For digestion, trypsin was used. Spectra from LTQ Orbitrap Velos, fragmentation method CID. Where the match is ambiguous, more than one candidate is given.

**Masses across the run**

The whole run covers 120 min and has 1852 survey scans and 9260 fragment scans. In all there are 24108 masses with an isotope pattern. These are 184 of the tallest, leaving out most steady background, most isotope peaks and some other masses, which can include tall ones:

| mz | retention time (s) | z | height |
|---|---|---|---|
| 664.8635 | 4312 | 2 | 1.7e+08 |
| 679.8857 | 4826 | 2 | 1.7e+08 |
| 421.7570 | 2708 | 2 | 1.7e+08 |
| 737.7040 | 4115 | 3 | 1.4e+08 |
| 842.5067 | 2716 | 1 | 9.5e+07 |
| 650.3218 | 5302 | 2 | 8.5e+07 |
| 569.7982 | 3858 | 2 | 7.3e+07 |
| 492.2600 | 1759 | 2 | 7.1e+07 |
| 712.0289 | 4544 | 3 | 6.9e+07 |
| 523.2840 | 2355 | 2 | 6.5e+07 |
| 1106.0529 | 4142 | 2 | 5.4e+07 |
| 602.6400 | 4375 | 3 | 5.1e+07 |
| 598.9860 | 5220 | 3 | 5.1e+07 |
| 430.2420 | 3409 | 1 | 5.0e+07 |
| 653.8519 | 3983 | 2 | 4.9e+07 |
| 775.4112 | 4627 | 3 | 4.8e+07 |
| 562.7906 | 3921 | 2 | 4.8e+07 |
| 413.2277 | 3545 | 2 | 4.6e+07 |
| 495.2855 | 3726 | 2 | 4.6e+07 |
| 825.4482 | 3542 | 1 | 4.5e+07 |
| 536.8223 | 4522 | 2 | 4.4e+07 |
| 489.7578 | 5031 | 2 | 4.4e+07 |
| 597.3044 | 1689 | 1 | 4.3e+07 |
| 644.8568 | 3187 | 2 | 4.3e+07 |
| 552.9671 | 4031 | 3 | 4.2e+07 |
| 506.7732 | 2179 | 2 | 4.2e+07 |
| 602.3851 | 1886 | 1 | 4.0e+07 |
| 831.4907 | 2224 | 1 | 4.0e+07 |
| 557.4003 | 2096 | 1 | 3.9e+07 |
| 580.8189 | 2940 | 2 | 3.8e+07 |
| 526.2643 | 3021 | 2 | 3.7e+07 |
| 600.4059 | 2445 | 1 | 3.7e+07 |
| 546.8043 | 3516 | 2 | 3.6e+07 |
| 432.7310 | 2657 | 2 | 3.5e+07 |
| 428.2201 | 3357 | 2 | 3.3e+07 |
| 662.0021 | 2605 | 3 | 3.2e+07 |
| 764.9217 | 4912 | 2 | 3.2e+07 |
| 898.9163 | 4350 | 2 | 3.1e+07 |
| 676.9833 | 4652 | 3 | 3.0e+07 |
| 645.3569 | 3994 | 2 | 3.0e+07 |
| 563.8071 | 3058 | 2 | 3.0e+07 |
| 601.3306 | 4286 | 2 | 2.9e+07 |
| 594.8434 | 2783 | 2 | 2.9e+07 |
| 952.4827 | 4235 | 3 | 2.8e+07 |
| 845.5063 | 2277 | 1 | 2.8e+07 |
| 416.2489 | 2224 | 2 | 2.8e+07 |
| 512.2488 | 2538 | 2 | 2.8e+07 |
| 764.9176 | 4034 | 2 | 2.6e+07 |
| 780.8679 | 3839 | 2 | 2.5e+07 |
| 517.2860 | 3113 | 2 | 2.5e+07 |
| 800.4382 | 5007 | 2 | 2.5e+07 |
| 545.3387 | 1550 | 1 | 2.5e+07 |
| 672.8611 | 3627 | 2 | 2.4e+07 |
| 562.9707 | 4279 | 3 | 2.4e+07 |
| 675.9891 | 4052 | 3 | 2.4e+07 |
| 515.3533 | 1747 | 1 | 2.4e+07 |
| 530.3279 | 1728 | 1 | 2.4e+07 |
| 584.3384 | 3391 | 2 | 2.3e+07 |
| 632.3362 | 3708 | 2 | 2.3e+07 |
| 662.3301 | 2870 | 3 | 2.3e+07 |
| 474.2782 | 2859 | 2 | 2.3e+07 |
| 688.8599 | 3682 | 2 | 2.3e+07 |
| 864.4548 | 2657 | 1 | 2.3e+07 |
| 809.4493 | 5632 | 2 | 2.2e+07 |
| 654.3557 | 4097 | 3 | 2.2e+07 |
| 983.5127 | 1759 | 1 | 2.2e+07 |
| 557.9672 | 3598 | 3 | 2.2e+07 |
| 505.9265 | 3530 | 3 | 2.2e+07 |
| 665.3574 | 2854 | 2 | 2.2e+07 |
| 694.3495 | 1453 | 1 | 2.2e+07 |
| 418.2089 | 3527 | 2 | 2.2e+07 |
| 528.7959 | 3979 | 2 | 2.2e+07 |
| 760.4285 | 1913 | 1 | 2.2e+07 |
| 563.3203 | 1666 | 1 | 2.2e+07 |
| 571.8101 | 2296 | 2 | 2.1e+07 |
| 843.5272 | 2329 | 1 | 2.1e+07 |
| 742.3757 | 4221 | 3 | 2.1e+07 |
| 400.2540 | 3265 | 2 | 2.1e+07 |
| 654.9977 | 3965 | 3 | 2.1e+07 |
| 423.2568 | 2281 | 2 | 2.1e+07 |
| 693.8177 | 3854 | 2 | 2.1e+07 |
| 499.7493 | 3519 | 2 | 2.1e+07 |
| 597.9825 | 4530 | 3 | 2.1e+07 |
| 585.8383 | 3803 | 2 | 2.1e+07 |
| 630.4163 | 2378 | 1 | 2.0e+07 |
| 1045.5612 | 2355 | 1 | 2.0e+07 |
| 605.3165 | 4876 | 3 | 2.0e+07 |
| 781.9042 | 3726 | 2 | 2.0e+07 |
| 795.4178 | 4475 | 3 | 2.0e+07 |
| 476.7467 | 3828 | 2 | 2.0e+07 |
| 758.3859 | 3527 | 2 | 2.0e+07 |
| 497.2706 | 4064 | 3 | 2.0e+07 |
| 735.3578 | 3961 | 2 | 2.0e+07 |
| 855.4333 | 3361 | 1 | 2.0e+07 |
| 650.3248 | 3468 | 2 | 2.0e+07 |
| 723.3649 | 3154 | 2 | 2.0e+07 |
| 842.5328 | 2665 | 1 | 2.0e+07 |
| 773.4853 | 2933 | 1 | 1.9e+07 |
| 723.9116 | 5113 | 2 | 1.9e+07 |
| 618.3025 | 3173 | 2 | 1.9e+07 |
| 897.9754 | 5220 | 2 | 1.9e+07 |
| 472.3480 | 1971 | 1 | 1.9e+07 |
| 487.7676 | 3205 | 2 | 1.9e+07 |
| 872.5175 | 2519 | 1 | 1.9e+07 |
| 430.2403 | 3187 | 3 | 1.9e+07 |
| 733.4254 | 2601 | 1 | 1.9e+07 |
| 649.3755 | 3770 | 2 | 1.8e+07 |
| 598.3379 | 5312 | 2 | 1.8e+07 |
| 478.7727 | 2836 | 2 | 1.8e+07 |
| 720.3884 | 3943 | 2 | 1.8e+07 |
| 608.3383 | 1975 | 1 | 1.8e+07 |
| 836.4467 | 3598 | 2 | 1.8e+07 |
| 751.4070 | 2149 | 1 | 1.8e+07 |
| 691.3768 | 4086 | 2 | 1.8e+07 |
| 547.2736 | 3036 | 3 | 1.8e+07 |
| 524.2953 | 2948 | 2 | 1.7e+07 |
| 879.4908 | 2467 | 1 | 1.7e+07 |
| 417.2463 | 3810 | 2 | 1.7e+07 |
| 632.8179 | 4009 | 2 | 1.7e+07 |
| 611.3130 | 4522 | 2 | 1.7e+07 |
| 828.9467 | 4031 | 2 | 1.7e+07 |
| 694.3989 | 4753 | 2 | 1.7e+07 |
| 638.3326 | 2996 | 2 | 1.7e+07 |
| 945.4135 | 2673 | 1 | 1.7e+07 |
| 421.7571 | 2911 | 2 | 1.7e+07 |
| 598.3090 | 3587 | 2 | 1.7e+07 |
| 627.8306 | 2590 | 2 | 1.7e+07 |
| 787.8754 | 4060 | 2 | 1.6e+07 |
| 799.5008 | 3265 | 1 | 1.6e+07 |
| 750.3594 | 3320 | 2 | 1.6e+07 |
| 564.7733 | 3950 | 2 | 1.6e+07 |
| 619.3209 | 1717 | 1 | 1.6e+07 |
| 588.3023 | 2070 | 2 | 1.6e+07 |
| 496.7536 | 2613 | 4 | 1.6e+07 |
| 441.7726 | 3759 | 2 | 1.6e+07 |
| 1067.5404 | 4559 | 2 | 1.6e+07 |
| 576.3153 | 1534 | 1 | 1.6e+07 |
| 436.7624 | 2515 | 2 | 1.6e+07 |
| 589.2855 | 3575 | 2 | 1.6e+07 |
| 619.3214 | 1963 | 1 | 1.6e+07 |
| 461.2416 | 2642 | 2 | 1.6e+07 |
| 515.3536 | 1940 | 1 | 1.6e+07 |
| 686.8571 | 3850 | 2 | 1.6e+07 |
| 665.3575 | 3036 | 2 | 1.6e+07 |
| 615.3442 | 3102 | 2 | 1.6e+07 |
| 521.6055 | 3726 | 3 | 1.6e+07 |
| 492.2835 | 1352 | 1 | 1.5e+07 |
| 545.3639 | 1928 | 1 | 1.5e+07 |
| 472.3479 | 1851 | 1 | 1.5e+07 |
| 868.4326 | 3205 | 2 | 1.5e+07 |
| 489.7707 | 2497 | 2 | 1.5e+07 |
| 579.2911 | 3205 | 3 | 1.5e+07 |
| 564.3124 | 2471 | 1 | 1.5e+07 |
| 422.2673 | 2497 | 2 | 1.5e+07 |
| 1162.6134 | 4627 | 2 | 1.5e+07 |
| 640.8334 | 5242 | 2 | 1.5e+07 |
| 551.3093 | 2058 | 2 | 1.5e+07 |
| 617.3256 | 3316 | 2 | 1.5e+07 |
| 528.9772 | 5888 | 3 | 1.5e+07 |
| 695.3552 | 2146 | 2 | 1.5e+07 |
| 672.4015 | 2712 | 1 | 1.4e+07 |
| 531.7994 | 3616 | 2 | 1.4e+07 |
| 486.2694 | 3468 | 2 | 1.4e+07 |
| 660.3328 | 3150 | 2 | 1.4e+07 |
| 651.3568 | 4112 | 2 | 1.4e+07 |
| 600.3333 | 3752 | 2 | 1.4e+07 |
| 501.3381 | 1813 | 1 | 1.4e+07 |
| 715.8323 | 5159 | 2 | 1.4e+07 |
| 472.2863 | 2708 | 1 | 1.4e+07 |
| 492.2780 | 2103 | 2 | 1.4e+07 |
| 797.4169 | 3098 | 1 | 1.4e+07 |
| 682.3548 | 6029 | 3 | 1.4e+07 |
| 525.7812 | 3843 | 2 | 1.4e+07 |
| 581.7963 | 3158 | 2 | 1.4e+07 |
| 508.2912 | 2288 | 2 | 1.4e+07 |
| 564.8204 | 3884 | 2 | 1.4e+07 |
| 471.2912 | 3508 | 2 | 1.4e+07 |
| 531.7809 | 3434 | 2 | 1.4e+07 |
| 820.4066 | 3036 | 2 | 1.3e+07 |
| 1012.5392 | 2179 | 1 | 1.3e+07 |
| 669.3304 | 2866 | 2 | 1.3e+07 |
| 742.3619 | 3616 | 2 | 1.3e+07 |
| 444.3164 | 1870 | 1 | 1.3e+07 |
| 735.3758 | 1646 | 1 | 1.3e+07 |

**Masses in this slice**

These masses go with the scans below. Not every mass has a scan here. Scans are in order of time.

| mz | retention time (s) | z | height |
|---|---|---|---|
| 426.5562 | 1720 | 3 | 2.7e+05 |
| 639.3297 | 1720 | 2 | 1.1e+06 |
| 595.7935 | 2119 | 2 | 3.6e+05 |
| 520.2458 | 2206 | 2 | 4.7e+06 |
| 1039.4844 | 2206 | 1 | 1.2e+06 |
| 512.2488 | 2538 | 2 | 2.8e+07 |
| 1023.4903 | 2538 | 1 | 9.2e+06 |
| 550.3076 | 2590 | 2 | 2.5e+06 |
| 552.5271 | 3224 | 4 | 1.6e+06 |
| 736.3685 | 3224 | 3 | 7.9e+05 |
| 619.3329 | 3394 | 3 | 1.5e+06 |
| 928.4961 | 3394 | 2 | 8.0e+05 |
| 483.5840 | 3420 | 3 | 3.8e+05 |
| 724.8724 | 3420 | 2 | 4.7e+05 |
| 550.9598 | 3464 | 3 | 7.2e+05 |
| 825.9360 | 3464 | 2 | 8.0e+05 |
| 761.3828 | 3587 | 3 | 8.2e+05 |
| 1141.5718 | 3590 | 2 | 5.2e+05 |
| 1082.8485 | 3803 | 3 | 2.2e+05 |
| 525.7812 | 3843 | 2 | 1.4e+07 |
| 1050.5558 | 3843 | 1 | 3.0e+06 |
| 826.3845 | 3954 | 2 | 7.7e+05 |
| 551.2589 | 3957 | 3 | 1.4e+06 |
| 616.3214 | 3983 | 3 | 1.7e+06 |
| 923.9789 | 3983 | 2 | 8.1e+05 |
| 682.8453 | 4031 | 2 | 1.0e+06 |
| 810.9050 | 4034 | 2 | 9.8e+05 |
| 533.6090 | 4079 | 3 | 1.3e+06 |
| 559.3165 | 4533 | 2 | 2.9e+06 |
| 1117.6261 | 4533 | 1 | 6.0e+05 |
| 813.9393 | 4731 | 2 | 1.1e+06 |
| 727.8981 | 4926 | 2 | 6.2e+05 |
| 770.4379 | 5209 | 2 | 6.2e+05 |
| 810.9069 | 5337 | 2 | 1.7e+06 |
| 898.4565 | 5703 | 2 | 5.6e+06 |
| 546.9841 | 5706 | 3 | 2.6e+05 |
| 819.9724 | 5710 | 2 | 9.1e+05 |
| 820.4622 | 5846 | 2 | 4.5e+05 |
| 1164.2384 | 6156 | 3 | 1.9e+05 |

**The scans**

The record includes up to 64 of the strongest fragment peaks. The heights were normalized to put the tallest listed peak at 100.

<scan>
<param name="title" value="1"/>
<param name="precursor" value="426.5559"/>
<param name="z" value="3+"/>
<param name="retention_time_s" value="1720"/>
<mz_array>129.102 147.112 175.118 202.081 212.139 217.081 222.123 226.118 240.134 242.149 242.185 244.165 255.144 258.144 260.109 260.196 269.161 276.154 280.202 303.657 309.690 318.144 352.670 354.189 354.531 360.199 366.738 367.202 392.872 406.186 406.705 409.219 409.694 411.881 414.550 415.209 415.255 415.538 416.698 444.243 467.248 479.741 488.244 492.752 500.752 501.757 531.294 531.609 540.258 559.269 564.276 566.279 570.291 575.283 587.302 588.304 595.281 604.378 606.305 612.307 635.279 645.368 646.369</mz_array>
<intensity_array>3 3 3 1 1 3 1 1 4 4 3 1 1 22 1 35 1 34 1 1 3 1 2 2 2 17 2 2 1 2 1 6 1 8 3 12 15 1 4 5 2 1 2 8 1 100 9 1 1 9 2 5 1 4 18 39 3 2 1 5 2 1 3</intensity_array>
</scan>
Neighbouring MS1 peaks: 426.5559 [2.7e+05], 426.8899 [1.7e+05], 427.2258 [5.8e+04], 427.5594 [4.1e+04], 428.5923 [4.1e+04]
First choice: TDKVDLSKDEK
Posterior probability: 99%
Other possibilities: n/a
Matched peaks:
b9^2+: 501.757
y2: 276.154
y2-H2O: 258.144
y6^2+: 360.199
b5: 559.269
y9^2+: 531.294
b9-H2O^2+: 492.752
b4: 444.243
b10^2+: 566.279
y1: 147.112
y1-H2O: 129.102
b2: 217.081
y9^3+: 354.531
y8^2+: 467.248
y5: 606.305
y10^3+: 392.872
y5^2+: 303.657

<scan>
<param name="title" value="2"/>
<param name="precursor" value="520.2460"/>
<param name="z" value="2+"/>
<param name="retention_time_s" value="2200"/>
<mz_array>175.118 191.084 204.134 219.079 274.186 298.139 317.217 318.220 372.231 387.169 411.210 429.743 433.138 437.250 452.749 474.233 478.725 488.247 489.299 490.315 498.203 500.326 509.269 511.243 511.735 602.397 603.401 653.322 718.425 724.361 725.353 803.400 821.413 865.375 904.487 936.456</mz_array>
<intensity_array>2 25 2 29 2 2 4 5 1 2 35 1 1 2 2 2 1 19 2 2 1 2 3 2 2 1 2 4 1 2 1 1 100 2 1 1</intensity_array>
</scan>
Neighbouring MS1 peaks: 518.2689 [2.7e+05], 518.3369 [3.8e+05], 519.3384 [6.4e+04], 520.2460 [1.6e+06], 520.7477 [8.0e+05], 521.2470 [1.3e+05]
First choice: M[Oxidation]APAESYVR
Posterior probability: 99%
Other possibilities: n/a
Matched peaks:
y7: 821.413
y7^2+: 411.210
b2: 219.079
a2: 191.084
parent-CH4SO^2+: 488.247
y5: 653.322
b4: 387.169
y6: 724.361
y1: 175.118
b8: 865.375
y3: 437.250
internal PAE: 298.139
y2: 274.186
parent-NH3^2+: 511.735
parent-H2O^2+: 511.243
y7-H2O: 803.400
b5-H2O: 498.203

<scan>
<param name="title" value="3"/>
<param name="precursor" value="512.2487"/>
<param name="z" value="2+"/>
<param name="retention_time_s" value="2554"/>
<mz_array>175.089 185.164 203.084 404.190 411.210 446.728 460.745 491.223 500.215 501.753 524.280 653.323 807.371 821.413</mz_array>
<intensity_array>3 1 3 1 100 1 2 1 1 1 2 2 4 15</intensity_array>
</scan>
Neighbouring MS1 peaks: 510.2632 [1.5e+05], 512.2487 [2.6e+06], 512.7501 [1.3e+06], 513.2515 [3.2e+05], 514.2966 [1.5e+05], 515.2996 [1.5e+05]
Relative to scan 2, this peptide measures about 15.99 Da lighter. Recurring here: that scan's y5, y7 and y7^2+. Shifted by that mass: that scan's b2 to 203.084.
First choice: MAPAESYVR
Posterior probability: 99%
Other possibilities: n/a
Matched peaks:
y7^2+: 411.210
y7: 821.413
b2: 203.084
a2: 175.089
y4: 524.280
y5: 653.323
b5: 500.215
y8^2+: 446.728

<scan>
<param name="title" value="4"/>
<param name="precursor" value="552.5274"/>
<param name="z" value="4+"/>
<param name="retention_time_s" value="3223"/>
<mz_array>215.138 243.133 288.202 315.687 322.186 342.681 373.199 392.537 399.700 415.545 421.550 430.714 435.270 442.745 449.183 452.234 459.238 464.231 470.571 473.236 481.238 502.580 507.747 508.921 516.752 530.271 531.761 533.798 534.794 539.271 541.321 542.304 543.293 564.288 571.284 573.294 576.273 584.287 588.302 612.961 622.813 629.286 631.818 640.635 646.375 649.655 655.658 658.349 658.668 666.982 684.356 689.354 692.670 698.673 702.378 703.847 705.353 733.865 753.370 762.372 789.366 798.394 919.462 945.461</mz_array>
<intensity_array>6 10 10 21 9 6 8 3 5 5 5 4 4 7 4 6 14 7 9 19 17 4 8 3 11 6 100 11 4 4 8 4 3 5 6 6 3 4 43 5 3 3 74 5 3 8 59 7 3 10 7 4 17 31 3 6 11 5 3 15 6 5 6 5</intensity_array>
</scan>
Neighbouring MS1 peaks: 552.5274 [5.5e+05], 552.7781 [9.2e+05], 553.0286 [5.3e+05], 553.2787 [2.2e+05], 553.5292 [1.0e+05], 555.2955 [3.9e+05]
First choice: IEKSPEGGFSITTDDGREIR
Posterior probability: 99%
Other possibilities: n/a
Matched peaks:
y9^2+: 531.761
y11^2+: 631.818
y18^3+: 655.658
y10^2+: 588.302
y19^3+: 698.673
y5^2+: 315.687
b9^2+: 473.236
y8^2+: 481.238
y14^2+: 762.372
b10^2+: 516.752
y12^2+: 705.353
b2: 243.133
y2: 288.202
y12^3+: 470.571
b10-H2O^2+: 507.747
y6^2+: 373.199
b6: 684.356
b9-H2O^2+: 464.231
a2: 215.138
b6^2+: 342.681
b11^2+: 573.294
b15^2+: 789.366
y11^3+: 421.550
b11-H2O^2+: 564.288
b8: 798.394
y17^3+: 612.961
b18^3+: 640.635
b8^2+: 399.700
b9: 945.461
y13^2+: 733.865
y7^2+: 430.714
y10^3+: 392.537
y14-H2O^2+: 753.370
y11-H2O^2+: 622.813

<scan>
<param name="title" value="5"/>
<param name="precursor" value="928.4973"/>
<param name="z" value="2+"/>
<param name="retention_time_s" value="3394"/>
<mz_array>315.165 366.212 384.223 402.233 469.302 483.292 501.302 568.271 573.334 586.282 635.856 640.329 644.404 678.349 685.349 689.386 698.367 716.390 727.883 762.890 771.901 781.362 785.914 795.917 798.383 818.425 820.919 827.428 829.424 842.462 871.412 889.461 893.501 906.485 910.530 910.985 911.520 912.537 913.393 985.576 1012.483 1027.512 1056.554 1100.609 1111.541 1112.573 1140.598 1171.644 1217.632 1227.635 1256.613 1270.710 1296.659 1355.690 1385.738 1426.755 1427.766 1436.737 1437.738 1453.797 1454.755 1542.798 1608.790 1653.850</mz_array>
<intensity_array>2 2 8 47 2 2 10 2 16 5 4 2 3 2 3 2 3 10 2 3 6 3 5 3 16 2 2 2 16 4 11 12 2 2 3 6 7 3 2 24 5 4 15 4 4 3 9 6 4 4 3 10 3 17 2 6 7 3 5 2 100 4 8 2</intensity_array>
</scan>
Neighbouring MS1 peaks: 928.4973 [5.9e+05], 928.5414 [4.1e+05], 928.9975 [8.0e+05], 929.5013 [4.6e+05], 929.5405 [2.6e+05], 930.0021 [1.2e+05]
First choice: VVSGQDVADRISQVPTGK
Posterior probability: 99%
Other possibilities: n/a
Matched peaks:
b14: 1454.755
y4: 402.233
y9: 985.576
b13: 1355.690
y16^2+: 829.424
b9: 871.412
y7: 716.390
y12: 1270.710
y5: 501.302
b11: 1140.598
y4-H2O: 384.223
a14 M+1: 1427.766
a14: 1426.755
y11: 1171.644
y15^2+: 785.914
b6: 586.282
b14-NH3: 1437.738
b12: 1227.635
y10: 1100.609
b10: 1027.512
y12^2+: 635.856
b7: 685.349
b14-H2O: 1436.737
y16-NH3^2+: 820.919
y13: 1385.738
internal SQV: 315.165
b16-NH3^2+: 818.425
b13^2+: 678.349
b6-H2O: 568.271
y5-H2O: 483.292
b14^2+: 727.883

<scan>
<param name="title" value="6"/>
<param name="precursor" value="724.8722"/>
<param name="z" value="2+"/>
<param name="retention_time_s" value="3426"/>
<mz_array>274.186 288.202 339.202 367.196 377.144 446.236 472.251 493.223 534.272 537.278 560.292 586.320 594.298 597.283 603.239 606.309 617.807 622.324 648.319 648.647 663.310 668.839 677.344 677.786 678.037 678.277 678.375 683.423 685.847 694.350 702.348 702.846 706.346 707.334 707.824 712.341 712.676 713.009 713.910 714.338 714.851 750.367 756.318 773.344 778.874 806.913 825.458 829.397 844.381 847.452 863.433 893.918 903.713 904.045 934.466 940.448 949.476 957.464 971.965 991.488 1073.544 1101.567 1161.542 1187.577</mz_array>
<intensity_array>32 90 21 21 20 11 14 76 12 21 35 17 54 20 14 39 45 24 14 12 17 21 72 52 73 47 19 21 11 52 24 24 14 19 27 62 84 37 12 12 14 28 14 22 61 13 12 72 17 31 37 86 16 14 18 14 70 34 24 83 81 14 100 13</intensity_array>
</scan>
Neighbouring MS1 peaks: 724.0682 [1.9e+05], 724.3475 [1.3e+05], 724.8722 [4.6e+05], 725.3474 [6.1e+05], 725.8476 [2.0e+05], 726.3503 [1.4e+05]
First choice: TLDKGASLEMDLR
Posterior probability: 99%
Other possibilities: n/a
Matched peaks:
b11: 1161.542
y2: 288.202
y9: 991.488
y11^2+: 617.807
y7: 863.433
y10^2+: 560.292
y8: 934.466
y5: 663.310
b6: 586.320
y10-H2O: 1101.567
y4: 534.272

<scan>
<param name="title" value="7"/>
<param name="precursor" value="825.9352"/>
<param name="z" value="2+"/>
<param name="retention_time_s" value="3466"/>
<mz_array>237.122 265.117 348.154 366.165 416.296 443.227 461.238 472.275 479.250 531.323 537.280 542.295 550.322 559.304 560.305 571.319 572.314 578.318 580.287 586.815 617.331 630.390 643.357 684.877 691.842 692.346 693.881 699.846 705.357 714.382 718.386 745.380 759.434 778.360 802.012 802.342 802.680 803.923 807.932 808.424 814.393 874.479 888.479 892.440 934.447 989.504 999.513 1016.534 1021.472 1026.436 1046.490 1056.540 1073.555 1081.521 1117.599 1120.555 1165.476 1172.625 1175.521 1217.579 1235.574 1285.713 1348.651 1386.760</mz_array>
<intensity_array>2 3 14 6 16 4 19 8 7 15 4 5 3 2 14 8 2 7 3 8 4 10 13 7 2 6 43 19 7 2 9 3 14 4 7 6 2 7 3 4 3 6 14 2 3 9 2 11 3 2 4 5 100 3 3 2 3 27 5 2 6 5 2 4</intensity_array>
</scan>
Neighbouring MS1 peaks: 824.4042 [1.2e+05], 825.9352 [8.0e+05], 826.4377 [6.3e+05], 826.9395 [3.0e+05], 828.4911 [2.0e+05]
First choice: TYTLVGQEEVDLKR
Posterior probability: 99%
Other possibilities: n/a
Matched peaks:
y9: 1073.555
y12^2+: 693.881
y10: 1172.625
b4-H2O: 461.238
y3: 416.296
y4: 531.323
b5-H2O: 560.305
y7: 888.479
y6: 759.434
b3-H2O: 348.154
y11^2+: 643.357
y8: 1016.534
y5: 630.390
y10^2+: 586.815
b4: 479.250
b5: 578.318
y12-H2O^2+: 684.877
b3: 366.165
b11: 1235.574
y11: 1285.713
y9-NH3: 1056.540
y12: 1386.760
y9^2+: 537.280
b6-H2O: 617.331
b7-H2O: 745.380
a5: 550.322
b9: 1021.472
b2: 265.117
a2: 237.122
b10: 1120.555
y8-NH3: 999.513
b8: 892.440
b11-H2O: 1217.579
b12: 1348.651

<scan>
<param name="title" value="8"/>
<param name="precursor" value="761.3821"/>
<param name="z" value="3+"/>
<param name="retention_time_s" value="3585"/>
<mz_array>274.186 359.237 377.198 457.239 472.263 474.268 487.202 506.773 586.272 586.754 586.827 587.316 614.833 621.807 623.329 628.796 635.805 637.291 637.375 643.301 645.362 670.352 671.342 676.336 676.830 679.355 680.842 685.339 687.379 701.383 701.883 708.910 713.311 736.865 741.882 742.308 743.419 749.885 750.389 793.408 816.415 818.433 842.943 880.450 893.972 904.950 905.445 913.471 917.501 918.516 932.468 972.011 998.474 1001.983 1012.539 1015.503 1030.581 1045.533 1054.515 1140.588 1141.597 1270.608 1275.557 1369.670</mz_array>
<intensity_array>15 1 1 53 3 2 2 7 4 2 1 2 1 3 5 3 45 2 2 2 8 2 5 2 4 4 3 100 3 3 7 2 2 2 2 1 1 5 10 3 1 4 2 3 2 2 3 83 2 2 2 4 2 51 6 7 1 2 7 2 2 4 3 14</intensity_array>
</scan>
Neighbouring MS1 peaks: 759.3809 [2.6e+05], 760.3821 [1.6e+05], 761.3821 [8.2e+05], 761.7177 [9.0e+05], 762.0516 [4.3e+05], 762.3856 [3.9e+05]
First choice: YIQAVHQESDVVPENVDAIR
Posterior probability: 90%
Other possibilities: n/a
Matched peaks:
b12^2+: 685.339
y8: 913.471
y8^2+: 457.239
b11^2+: 635.805
b12: 1369.670
y9^2+: 506.773
b19^2+: 1054.515
y9: 1012.539
b10^2+: 586.272
b11: 1270.608
b12-NH3^2+: 676.830
y6: 687.379
b16^2+ M+1: 905.445
y4: 474.268
b16^2+: 904.950
y6-NH3: 670.352
b12-H2O^2+: 676.336
y7: 816.415
y3: 359.237

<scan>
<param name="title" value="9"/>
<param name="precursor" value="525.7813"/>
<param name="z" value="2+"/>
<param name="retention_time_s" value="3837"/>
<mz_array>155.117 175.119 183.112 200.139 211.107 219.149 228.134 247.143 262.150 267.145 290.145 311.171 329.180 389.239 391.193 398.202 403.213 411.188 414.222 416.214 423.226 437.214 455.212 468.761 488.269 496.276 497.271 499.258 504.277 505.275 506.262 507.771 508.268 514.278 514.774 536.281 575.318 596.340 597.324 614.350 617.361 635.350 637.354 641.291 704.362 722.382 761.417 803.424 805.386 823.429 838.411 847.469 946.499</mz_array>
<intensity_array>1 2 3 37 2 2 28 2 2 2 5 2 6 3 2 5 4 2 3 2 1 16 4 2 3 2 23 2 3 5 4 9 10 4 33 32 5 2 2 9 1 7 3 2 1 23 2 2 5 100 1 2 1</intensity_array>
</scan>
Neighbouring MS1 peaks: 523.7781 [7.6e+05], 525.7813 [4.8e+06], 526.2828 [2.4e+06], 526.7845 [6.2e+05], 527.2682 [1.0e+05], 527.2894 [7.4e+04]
First choice: NITSVVFDR
Posterior probability: 99%
Other possibilities: n/a
Matched peaks:
y7: 823.429
a2: 200.139
y4: 536.281
b2: 228.134
b5-H2O: 497.271
y6: 722.382
y3: 437.214
b6: 614.350
y5: 635.350
b3: 329.180
b4-H2O: 398.202
y2: 290.145
y7-H2O^2+: 403.213
internal VF-CO: 219.149
b6-NH3: 597.324
b2-NH3: 211.107
b3-H2O: 311.171
b4: 416.214
y8^2+: 468.761
b7: 761.417
y1: 175.119
internal VF: 247.143
b6-H2O: 596.340

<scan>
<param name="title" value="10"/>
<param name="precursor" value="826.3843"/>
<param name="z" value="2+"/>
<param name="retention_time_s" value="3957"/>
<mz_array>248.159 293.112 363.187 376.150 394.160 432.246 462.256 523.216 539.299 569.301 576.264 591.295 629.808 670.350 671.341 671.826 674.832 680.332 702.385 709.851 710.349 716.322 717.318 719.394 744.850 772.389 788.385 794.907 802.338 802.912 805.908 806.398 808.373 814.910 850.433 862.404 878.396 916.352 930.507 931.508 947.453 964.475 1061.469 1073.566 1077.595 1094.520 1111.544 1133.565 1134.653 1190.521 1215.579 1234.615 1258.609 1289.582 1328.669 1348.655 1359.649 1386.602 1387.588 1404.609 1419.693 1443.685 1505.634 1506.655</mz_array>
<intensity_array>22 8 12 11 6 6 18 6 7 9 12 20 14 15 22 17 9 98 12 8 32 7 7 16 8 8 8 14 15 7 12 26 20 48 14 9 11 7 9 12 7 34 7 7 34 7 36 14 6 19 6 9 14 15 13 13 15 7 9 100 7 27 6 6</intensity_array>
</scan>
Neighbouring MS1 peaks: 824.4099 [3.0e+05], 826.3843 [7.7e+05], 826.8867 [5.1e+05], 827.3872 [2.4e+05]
First choice: YETFFNMKEVDTK
Posterior probability: 99%
Other possibilities: n/a
Matched peaks:
b11: 1404.609
y11^2+: 680.332
y9: 1111.544
y8: 964.475
y2: 248.159
y5: 591.295
b9: 1190.521
y4: 462.256
y11-NH3^2+: 671.826
y6: 719.394
b6: 802.338
y11: 1359.649
b10: 1289.582
y10^2+: 629.808
y7: 850.433
y10: 1258.609
y3: 363.187
b3-H2O: 376.150
b11-NH3: 1387.588
y12^2+: 744.850
b2: 293.112
y8-NH3: 947.453
y9-NH3: 1094.520
b7-NH3: 916.352
b11-H2O: 1386.602
b8: 1061.469
b3: 394.160
b4-H2O: 523.216

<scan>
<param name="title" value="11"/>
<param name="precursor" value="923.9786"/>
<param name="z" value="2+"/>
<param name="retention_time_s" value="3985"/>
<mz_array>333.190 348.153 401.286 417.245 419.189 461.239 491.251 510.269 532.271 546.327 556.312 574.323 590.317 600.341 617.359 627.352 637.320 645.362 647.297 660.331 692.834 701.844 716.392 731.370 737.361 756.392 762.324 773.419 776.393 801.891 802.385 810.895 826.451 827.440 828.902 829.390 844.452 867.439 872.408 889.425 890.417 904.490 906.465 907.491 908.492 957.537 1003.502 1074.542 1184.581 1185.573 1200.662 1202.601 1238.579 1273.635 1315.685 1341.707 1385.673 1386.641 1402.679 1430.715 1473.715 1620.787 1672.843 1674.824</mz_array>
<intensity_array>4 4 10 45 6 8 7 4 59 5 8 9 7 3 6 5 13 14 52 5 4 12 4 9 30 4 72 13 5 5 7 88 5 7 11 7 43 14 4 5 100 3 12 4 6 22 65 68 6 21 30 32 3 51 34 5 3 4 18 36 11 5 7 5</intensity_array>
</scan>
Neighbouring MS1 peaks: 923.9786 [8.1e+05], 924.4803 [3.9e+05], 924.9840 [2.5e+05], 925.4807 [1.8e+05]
First choice: ILFAEAQAIKDDDIQ[Deamidated]R
Posterior probability: 95%
Other possibilities: n/a
Matched peaks:
y7: 890.417
y14^2+: 810.895
y6: 762.324
y9: 1074.542
y8: 1003.502
y4: 532.271
y5: 647.297
y11: 1273.635
y3: 417.245
b8: 844.452
b13: 1430.715
b12: 1315.685
y10: 1202.601
y13^2+: 737.361
b11: 1200.662
b9: 957.537
y10-NH3: 1185.573
y12: 1402.679
y15^2+: 867.439
b6: 645.362
y11^2+: 637.320
b7: 773.419
y12^2+: 701.844
y13: 1473.715
b5: 574.323
b5-H2O: 556.312
internal LFAE: 461.239
b15: 1672.843
y14-NH3^2+: 802.385
internal FAEA: 419.189
y10-H2O: 1184.581
y14-H2O^2+: 801.891
b6-H2O: 627.352
b8-H2O: 826.451
a5: 546.327
y14: 1620.787
y7-H2O: 872.408
y12-H2O^2+: 692.834
internal FAE: 348.153
b7-NH3: 756.392

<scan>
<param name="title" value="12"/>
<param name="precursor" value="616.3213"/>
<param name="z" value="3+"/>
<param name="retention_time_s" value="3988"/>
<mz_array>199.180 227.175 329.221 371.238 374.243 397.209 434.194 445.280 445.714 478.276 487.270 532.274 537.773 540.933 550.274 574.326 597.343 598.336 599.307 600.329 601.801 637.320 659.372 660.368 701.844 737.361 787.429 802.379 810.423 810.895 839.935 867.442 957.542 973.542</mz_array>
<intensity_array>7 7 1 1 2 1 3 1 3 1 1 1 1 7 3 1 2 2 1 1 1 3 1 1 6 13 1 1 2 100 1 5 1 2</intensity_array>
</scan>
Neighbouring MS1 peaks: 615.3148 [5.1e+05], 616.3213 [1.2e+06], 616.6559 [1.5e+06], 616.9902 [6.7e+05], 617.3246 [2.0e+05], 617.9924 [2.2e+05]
Same neutral mass as scan 11, in a different charge state and at about the same time. The peaks in common include that scan's b5, b9, y4, y11^2+, y12^2+, y13^2+, y14^2+ and y15^2+.
First choice: ILFAEAQAIKDDDIQ[Deamidated]R
Posterior probability: 95%
Other possibilities: n/a
Matched peaks:
y14^2+: 810.895
y13^2+: 737.361
b2: 227.175
a2: 199.180
y14^3+: 540.933
y12^2+: 701.844
y15^2+: 867.442
y7^2+: 445.714
y11^2+: 637.320
b3: 374.243
b9: 957.542
y9^2+: 537.773
y4: 532.274
y10^2+: 601.801
b5: 574.326
b4: 445.280
y14-NH3^2+: 802.379

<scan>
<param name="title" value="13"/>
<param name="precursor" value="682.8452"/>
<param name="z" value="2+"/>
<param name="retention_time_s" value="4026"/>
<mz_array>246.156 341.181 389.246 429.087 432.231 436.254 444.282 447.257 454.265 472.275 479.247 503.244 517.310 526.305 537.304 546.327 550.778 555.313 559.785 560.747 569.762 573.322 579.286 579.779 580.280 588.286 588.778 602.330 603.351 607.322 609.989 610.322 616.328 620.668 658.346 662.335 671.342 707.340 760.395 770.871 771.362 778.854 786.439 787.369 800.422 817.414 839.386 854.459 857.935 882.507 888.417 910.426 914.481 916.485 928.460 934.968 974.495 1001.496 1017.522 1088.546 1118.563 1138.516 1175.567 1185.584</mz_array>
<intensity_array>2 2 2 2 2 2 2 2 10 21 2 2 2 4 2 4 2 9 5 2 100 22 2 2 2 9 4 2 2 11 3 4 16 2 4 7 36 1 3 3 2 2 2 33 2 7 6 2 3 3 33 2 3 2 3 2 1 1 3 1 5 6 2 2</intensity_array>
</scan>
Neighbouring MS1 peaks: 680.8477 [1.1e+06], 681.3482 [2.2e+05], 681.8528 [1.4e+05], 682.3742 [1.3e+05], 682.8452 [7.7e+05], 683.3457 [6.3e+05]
First choice: LLPMAGDRYTLD
Posterior probability: 99%
Other possibilities: n/a
Matched peaks:
y10^2+: 569.762
b11^2+: 616.328
b11-H2O^2+: 607.322
y10: 1138.516
y7: 839.386
b10: 1118.563
b10^2+: 559.785
b5: 526.305
b9: 1017.522
y8: 910.426
b8: 854.459
b10-H2O^2+: 550.778

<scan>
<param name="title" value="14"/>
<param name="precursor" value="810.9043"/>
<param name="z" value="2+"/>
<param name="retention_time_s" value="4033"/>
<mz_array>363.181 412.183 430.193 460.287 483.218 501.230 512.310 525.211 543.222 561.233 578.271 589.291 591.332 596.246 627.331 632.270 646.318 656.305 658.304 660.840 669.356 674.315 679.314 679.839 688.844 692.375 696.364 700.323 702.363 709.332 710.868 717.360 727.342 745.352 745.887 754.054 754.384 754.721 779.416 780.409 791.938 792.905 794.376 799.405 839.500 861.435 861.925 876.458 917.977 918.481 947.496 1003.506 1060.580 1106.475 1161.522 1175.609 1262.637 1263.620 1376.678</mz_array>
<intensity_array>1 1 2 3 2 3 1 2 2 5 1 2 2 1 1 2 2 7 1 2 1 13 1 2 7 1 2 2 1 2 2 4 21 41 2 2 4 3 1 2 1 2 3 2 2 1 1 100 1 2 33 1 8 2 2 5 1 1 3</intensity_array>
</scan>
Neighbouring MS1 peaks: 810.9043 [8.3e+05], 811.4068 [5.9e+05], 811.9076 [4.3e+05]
First choice: MLGGSDLAPSTMTLAR
Posterior probability: 99%
Other possibilities: n/a
Matched peaks:
y8: 876.458
b8: 745.352
y9: 947.496
b8-H2O: 727.342
b7: 674.315
y10: 1060.580
b7-H2O: 656.305
y14^2+: 688.844
b6: 561.233
y11: 1175.609
a8: 717.360
y4: 460.287
y14: 1376.678
b6-H2O: 543.222
y14-H2O^2+: 679.839
a7: 646.318
y5: 591.332
b12: 1161.522
y6: 692.375
y12: 1262.637

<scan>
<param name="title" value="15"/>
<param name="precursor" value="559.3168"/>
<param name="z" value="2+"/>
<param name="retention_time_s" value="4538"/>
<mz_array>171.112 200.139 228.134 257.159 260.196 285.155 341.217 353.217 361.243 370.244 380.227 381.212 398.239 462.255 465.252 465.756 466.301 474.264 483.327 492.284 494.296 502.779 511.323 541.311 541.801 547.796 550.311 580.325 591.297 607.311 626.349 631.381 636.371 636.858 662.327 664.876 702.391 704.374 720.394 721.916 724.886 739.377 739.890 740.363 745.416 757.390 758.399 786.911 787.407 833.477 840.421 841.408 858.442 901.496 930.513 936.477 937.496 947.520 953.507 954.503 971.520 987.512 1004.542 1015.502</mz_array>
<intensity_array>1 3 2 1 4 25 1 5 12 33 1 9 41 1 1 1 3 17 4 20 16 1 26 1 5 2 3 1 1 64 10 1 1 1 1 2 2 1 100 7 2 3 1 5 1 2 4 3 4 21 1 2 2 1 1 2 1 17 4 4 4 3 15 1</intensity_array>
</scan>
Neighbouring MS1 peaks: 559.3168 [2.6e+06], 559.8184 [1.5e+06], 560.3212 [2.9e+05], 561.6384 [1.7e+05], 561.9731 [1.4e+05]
First choice: IGNLLDMTIK
Posterior probability: 99%
Other possibilities: n/a
Matched peaks:
y6: 720.394
y5: 607.311
b4: 398.239
a4: 370.244
b5: 511.323
b3: 285.155
y7: 833.477
y4: 492.284
y8: 947.520
y8^2+: 474.264
b5-NH3: 494.296
y9: 1004.542
y3: 361.243
b6: 626.349
b4-NH3: 381.212
b7-NH3: 740.363
b9-H2O M+1: 954.503
b9: 971.520
y2: 260.196
b9-H2O: 953.507
a5: 483.327
parent-H2O^2+: 550.311
b7-H2O: 739.377
internal NL-CO: 200.139
y9-NH3: 987.512
b8-NH3: 841.408
b7: 757.390
internal NL: 228.134
b8: 858.442
b2: 171.112
b8-H2O: 840.421
a3: 257.159
y9^2+: 502.779
internal NLL: 341.217
b4-H2O: 380.227

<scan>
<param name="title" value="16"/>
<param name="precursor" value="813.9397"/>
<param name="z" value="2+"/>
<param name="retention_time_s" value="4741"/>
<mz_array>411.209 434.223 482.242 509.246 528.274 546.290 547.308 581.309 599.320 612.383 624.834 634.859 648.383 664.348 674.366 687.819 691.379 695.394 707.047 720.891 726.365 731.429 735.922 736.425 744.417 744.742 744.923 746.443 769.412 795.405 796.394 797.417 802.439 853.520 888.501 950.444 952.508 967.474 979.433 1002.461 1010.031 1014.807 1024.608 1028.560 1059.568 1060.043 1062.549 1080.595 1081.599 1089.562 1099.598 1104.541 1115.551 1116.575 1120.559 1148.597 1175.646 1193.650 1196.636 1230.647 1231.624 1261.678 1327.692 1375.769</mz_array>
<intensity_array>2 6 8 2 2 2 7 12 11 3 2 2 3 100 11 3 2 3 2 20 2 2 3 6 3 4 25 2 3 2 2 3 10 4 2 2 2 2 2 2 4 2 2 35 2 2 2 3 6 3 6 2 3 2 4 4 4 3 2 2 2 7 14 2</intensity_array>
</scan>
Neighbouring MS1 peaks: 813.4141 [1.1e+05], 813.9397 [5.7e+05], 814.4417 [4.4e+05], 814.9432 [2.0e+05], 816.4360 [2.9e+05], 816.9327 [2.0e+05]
First choice: VSLPMAPAEAIIAEKS
Posterior probability: 99%
Other possibilities: n/a
Matched peaks:
y13^2+: 664.348
y10: 1028.560
y14^2+: 720.891
y13: 1327.692
b6-H2O: 581.309
b6: 599.320
y5: 547.308
y4: 434.223
y11: 1099.598
b12-H2O: 1175.646
b12: 1193.650
y7: 731.429
y12: 1230.647

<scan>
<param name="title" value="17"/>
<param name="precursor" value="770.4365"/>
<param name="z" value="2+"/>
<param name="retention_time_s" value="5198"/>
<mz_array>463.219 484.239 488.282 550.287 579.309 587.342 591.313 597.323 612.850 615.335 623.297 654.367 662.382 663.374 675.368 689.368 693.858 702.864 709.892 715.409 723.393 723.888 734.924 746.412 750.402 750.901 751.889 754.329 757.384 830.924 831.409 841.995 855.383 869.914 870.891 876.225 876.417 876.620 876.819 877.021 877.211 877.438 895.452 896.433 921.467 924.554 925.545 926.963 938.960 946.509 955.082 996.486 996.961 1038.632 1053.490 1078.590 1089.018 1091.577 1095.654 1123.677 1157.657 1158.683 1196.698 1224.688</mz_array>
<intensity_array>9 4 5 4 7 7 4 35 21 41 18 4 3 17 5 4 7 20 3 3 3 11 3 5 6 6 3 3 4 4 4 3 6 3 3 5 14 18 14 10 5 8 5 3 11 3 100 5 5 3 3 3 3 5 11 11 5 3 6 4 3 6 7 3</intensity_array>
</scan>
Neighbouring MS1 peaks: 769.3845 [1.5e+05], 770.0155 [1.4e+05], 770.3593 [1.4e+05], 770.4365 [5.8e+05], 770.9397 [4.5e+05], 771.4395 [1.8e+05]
First choice: TLETGLPLVQELAR
Posterior probability: 98%
Other possibilities: n/a
Matched peaks:
y8: 925.545
b6: 615.335
b6-H2O: 597.323
y12^2+: 663.374
a6: 587.342
y11: 1196.698
y10: 1095.654
y4: 488.282
y9: 1038.632
y12-H2O^2+: 654.367
b5-H2O: 484.239
y6: 715.409

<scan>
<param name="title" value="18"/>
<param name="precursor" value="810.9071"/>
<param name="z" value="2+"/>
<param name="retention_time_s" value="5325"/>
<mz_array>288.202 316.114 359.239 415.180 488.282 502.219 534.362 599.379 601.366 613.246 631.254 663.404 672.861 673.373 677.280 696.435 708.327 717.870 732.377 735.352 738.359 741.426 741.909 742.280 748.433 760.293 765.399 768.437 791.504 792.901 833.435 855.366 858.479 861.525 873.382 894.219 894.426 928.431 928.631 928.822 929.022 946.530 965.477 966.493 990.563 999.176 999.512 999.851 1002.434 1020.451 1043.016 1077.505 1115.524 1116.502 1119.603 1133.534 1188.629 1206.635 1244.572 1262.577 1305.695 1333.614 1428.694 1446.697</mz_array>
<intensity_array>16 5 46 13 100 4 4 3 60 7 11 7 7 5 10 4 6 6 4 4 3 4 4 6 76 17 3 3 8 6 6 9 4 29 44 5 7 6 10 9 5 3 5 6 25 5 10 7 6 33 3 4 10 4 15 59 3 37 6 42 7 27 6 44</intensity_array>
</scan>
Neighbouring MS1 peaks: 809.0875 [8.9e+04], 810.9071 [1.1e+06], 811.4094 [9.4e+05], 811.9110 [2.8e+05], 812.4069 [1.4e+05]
First choice: ADEVSEELFLEAIR
Posterior probability: 99%
Other possibilities: n/a
Matched peaks:
y4: 488.282
y6: 748.433
y5: 601.366
b10: 1133.534
y3: 359.239
b8: 873.382
b13: 1446.697
b11: 1262.577
y10: 1206.635
b9: 1020.451
y7: 861.525
b12: 1333.614
y8: 990.563
b7: 760.293
y2: 288.202
y9: 1119.603
b4: 415.180
b6: 631.254
b10-H2O: 1115.524
b8-H2O: 855.366
b6-H2O: 613.246
y11: 1305.695
b11-H2O: 1244.572
b9-H2O: 1002.434
b13-H2O: 1428.694
y12^2+: 717.870
b7-H2O: 742.280
b3: 316.114
b5: 502.219
y10-H2O: 1188.629

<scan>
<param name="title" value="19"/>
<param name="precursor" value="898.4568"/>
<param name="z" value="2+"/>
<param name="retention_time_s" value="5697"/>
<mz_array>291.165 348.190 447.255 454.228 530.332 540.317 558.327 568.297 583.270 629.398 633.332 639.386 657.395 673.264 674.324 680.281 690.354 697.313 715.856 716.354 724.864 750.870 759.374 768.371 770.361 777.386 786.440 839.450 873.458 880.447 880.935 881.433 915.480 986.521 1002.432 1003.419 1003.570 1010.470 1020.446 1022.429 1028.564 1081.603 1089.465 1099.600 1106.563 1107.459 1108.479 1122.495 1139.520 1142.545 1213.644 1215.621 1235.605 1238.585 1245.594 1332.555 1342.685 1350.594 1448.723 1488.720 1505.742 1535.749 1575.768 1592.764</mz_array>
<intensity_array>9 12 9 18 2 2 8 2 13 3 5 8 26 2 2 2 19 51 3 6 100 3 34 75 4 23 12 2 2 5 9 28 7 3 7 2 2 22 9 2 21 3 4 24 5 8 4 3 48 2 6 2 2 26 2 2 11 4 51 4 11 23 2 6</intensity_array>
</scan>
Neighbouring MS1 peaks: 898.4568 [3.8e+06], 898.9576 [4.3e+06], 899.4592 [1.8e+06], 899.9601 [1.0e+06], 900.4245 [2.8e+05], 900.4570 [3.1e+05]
First choice: FLSPIVEELANEYSGK
Posterior probability: 99%
Other possibilities: n/a
Matched peaks:
y13^2+: 724.864
y6: 697.313
y13: 1448.723
y10: 1139.520
y14-H2O^2+: 759.374
y8: 881.433
y11: 1238.585
b6: 657.395
b10: 1099.600
y14: 1535.749
y9: 1010.470
b9: 1028.564
y4: 454.228
y5: 583.270
b7: 786.440
b3: 348.190
b13: 1505.742
b12: 1342.685
y3: 291.165
b5: 558.327
b6-H2O: 639.386
b8: 915.480
y13-NH3^2+: 716.354
b11: 1213.644
b13-NH3: 1488.720
a6: 629.398
y13-H2O^2+: 715.856
y10-NH3: 1122.495
b5-H2O: 540.317
a5: 530.332
internal PIVEE: 568.297
y6-NH3: 680.281

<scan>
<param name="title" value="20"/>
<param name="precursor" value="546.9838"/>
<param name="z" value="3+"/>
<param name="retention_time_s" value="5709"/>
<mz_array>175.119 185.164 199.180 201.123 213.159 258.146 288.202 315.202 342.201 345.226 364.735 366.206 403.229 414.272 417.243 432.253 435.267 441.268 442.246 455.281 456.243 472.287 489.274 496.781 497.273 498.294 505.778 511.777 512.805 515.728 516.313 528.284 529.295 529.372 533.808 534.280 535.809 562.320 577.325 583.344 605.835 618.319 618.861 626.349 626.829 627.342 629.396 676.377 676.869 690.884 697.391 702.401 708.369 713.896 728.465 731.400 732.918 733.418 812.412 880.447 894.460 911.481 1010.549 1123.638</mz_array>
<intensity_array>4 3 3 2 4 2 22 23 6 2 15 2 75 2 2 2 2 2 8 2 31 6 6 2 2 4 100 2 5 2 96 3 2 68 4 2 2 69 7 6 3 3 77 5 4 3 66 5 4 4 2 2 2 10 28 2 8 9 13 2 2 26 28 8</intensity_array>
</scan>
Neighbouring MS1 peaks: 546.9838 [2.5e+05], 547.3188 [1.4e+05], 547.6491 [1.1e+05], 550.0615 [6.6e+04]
First choice: IVENGLADVVLLDIR
Posterior probability: 99%
Other possibilities: n/a
Matched peaks:
y4: 516.313
y3: 403.229
y5: 629.396
b4: 456.243
b10: 1010.549
y6: 728.465
b9: 911.481
y5^2+: 315.202
y2: 288.202
y6^2+: 364.735
b8: 812.412
y13^2+: 713.896
b11: 1123.638
y11-H2O^2+: 583.344
b3: 342.201
b6: 626.349
b2: 213.159
y1: 175.119
a2: 185.164
y7^2+: 414.272
internal VLLD: 441.268
b7: 697.391
b9-NH3: 894.460

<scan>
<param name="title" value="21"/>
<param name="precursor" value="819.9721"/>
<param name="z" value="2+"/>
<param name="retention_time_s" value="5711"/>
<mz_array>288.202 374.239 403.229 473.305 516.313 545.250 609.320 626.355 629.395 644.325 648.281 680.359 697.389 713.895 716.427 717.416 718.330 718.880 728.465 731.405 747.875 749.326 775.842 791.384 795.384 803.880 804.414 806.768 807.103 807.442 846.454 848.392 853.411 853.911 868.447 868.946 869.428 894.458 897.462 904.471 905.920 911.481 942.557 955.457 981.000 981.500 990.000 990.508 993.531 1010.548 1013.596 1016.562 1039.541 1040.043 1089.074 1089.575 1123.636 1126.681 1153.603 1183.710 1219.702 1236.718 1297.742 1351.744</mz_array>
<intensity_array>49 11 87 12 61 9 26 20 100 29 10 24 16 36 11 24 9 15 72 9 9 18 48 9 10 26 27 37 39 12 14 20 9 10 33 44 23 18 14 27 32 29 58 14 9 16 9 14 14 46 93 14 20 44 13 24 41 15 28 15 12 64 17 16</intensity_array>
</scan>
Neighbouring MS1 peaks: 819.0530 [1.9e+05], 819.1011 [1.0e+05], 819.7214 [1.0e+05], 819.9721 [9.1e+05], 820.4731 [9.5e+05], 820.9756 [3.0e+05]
Same neutral mass as scan 20, at another charge and at about the same time. The peaks in common include scan 20's b10, b11, y2, y3, y4, y5, y6 and y13^2+.
First choice: IVENGLADVVLLDIR
Posterior probability: 99%
Other possibilities: n/a
Matched peaks:
y5: 629.395
y9: 1013.596
y3: 403.229
y6: 728.465
b12: 1236.718
y4: 516.313
y8: 942.557
y2: 288.202
b10: 1010.548
b11: 1123.636
y13^2+: 713.895
b9: 911.481
b6-NH3: 609.320
b7-NH3: 680.359
b6: 626.355
b9-NH3: 894.458
y12: 1297.742
b13: 1351.744
b7: 697.389
y10: 1126.681
y11: 1183.710
b10-NH3: 993.531
b8-NH3: 795.384

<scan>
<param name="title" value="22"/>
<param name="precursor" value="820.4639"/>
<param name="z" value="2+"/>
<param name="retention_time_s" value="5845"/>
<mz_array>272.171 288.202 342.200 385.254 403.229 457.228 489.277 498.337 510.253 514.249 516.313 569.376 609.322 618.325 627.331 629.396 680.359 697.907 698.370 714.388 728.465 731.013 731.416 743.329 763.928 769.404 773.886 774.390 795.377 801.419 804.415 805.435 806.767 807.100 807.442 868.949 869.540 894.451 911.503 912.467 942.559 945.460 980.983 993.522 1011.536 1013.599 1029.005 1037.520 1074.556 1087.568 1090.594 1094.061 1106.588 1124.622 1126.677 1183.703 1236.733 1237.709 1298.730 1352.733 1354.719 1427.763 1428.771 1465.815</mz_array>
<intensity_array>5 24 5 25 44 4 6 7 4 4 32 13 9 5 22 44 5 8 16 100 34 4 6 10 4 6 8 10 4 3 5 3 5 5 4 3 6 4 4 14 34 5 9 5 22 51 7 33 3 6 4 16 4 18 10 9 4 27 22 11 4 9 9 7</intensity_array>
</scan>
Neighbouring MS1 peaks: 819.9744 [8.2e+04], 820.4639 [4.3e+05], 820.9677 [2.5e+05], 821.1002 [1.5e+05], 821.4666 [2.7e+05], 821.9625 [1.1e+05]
Against scan 21, this peptide measures about 0.98 Da heavier. The peaks in common include that scan's y3, y4, y5, y6, y8, y9, y10 and y11. Shifted by that mass: scan 21's b6 to 627.331, b7 to 698.370, b9 to 912.467, b10 to 1011.536, b11 to 1124.622.
First choice: IVEN[Deamidated]GLADVVLLDIR
Posterior probability: 99%
Other possibilities: n/a
Matched peaks:
y13^2+: 714.388
y9: 1013.599
y5: 629.396
y3: 403.229
y8: 942.559
y6: 728.465
y4: 516.313
b12: 1237.709
y2: 288.202
y12: 1298.730
b6: 627.331
b10: 1011.536
b11: 1124.622
b7: 698.370
b9: 912.467
b13: 1352.733
y10: 1126.677
y11: 1183.703
y13 M+1: 1428.771
y13: 1427.763
b6-H2O: 609.322
b14: 1465.815
b10-H2O: 993.522
b7-H2O: 680.359
b3: 342.200
b5: 514.249
b9-H2O: 894.451
b8-H2O: 795.377
y14^2+: 763.928
b4: 457.228

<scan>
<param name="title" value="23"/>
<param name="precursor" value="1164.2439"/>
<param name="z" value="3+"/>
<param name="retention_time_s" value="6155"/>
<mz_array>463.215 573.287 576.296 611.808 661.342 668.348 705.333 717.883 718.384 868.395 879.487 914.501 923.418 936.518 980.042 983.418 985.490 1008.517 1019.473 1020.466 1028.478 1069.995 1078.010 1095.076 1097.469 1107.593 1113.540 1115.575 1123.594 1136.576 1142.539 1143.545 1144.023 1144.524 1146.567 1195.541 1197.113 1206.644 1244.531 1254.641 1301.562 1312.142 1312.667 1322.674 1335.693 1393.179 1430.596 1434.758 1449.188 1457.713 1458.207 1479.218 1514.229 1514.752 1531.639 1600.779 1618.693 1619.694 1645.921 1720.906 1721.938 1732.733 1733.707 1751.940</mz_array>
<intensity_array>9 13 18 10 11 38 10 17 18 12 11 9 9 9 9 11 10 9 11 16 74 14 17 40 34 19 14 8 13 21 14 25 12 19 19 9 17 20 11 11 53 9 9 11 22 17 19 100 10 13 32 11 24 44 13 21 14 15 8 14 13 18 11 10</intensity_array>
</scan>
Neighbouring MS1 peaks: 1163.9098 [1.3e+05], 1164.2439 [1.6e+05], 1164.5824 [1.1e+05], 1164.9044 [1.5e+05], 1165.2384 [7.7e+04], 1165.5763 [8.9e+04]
First choice: IPLFGHDVEVVEVPILNSTEGFNDYELGDGSK via the M+1 peak
Posterior probability: 90%
Other possibilities: n/a
Matched peaks:
b13: 1434.758
y19^2+: 1028.478
y12: 1301.562
b20^2+: 1095.076
b12^2+: 668.348
y10: 1097.469
b26^2+ M+1: 1458.207
b27^2+: 1514.229
b12: 1335.693
b11: 1206.644
b10: 1107.593
y13: 1430.596
b13^2+ M+1: 718.384
y6: 576.296
y16: 1732.733
b13^2+: 717.883
b25^2+: 1393.179
y20^2+: 1078.010
b22^2+: 1197.113
y15 M+1: 1619.694
y21^2+: 1142.539
y15: 1618.693
b26^2+: 1457.713
b21^2+: 1123.594
y14: 1531.639
y8: 868.395
y11: 1244.531
b8: 879.487
y19-H2O^2+: 1019.473
y9: 983.418
y7: 705.333
b26-NH3^2+: 1449.188
b18^2+: 980.042
b9: 1008.517
y5: 463.215
b17^2+: 936.518
y17^2+: 923.418

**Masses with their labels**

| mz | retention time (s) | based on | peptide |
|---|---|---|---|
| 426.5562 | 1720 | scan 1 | TDKVDLSKDEK |
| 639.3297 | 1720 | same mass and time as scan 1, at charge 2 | TDKVDLSKDEK |
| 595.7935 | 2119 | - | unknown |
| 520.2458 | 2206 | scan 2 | M[Oxidation]APAESYVR |
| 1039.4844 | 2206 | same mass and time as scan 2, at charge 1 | M[Oxidation]APAESYVR |
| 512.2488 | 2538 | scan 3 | MAPAESYVR |
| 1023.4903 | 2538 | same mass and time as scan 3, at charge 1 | MAPAESYVR |
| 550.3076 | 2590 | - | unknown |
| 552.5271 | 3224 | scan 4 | IEKSPEGGFSITTDDGREIR |
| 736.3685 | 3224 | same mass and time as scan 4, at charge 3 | IEKSPEGGFSITTDDGREIR |
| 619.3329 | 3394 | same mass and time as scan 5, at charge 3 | VVSGQDVADRISQVPTGK |
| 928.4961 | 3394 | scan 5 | VVSGQDVADRISQVPTGK |
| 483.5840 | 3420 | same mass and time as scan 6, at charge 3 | TLDKGASLEMDLR |
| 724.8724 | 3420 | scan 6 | TLDKGASLEMDLR |
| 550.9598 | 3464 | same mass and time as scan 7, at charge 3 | TYTLVGQEEVDLKR |
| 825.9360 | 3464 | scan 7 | TYTLVGQEEVDLKR |
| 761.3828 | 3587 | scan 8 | YIQAVHQESDVVPENVDAIR |
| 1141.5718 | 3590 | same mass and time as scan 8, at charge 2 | YIQAVHQESDVVPENVDAIR |
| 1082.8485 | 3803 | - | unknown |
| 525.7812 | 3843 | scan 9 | NITSVVFDR |
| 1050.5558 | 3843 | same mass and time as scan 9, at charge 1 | NITSVVFDR |
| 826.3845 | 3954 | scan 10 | YETFFNMKEVDTK |
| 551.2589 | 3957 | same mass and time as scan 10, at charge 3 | YETFFNMKEVDTK |
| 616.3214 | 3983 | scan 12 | ILFAEAQAIKDDDIQ[Deamidated]R |
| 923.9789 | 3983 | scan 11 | ILFAEAQAIKDDDIQ[Deamidated]R |
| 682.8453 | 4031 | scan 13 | LLPMAGDRYTLD |
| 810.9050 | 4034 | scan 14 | MLGGSDLAPSTMTLAR |
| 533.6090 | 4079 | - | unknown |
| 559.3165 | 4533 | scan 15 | IGNLLDMTIK |
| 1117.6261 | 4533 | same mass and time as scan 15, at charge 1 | IGNLLDMTIK |
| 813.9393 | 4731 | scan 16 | VSLPMAPAEAIIAEKS |
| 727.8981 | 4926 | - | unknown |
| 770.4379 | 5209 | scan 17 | TLETGLPLVQELAR |
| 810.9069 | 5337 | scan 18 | ADEVSEELFLEAIR |
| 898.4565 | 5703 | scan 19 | FLSPIVEELANEYSGK |
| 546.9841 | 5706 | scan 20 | IVENGLADVVLLDIR |
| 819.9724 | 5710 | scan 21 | IVENGLADVVLLDIR |
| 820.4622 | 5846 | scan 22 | IVEN[Deamidated]GLADVVLLDIR |
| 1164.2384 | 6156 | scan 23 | IPLFGHDVEVVEVPILNSTEGFNDYELGDGSK via the M+1 peak |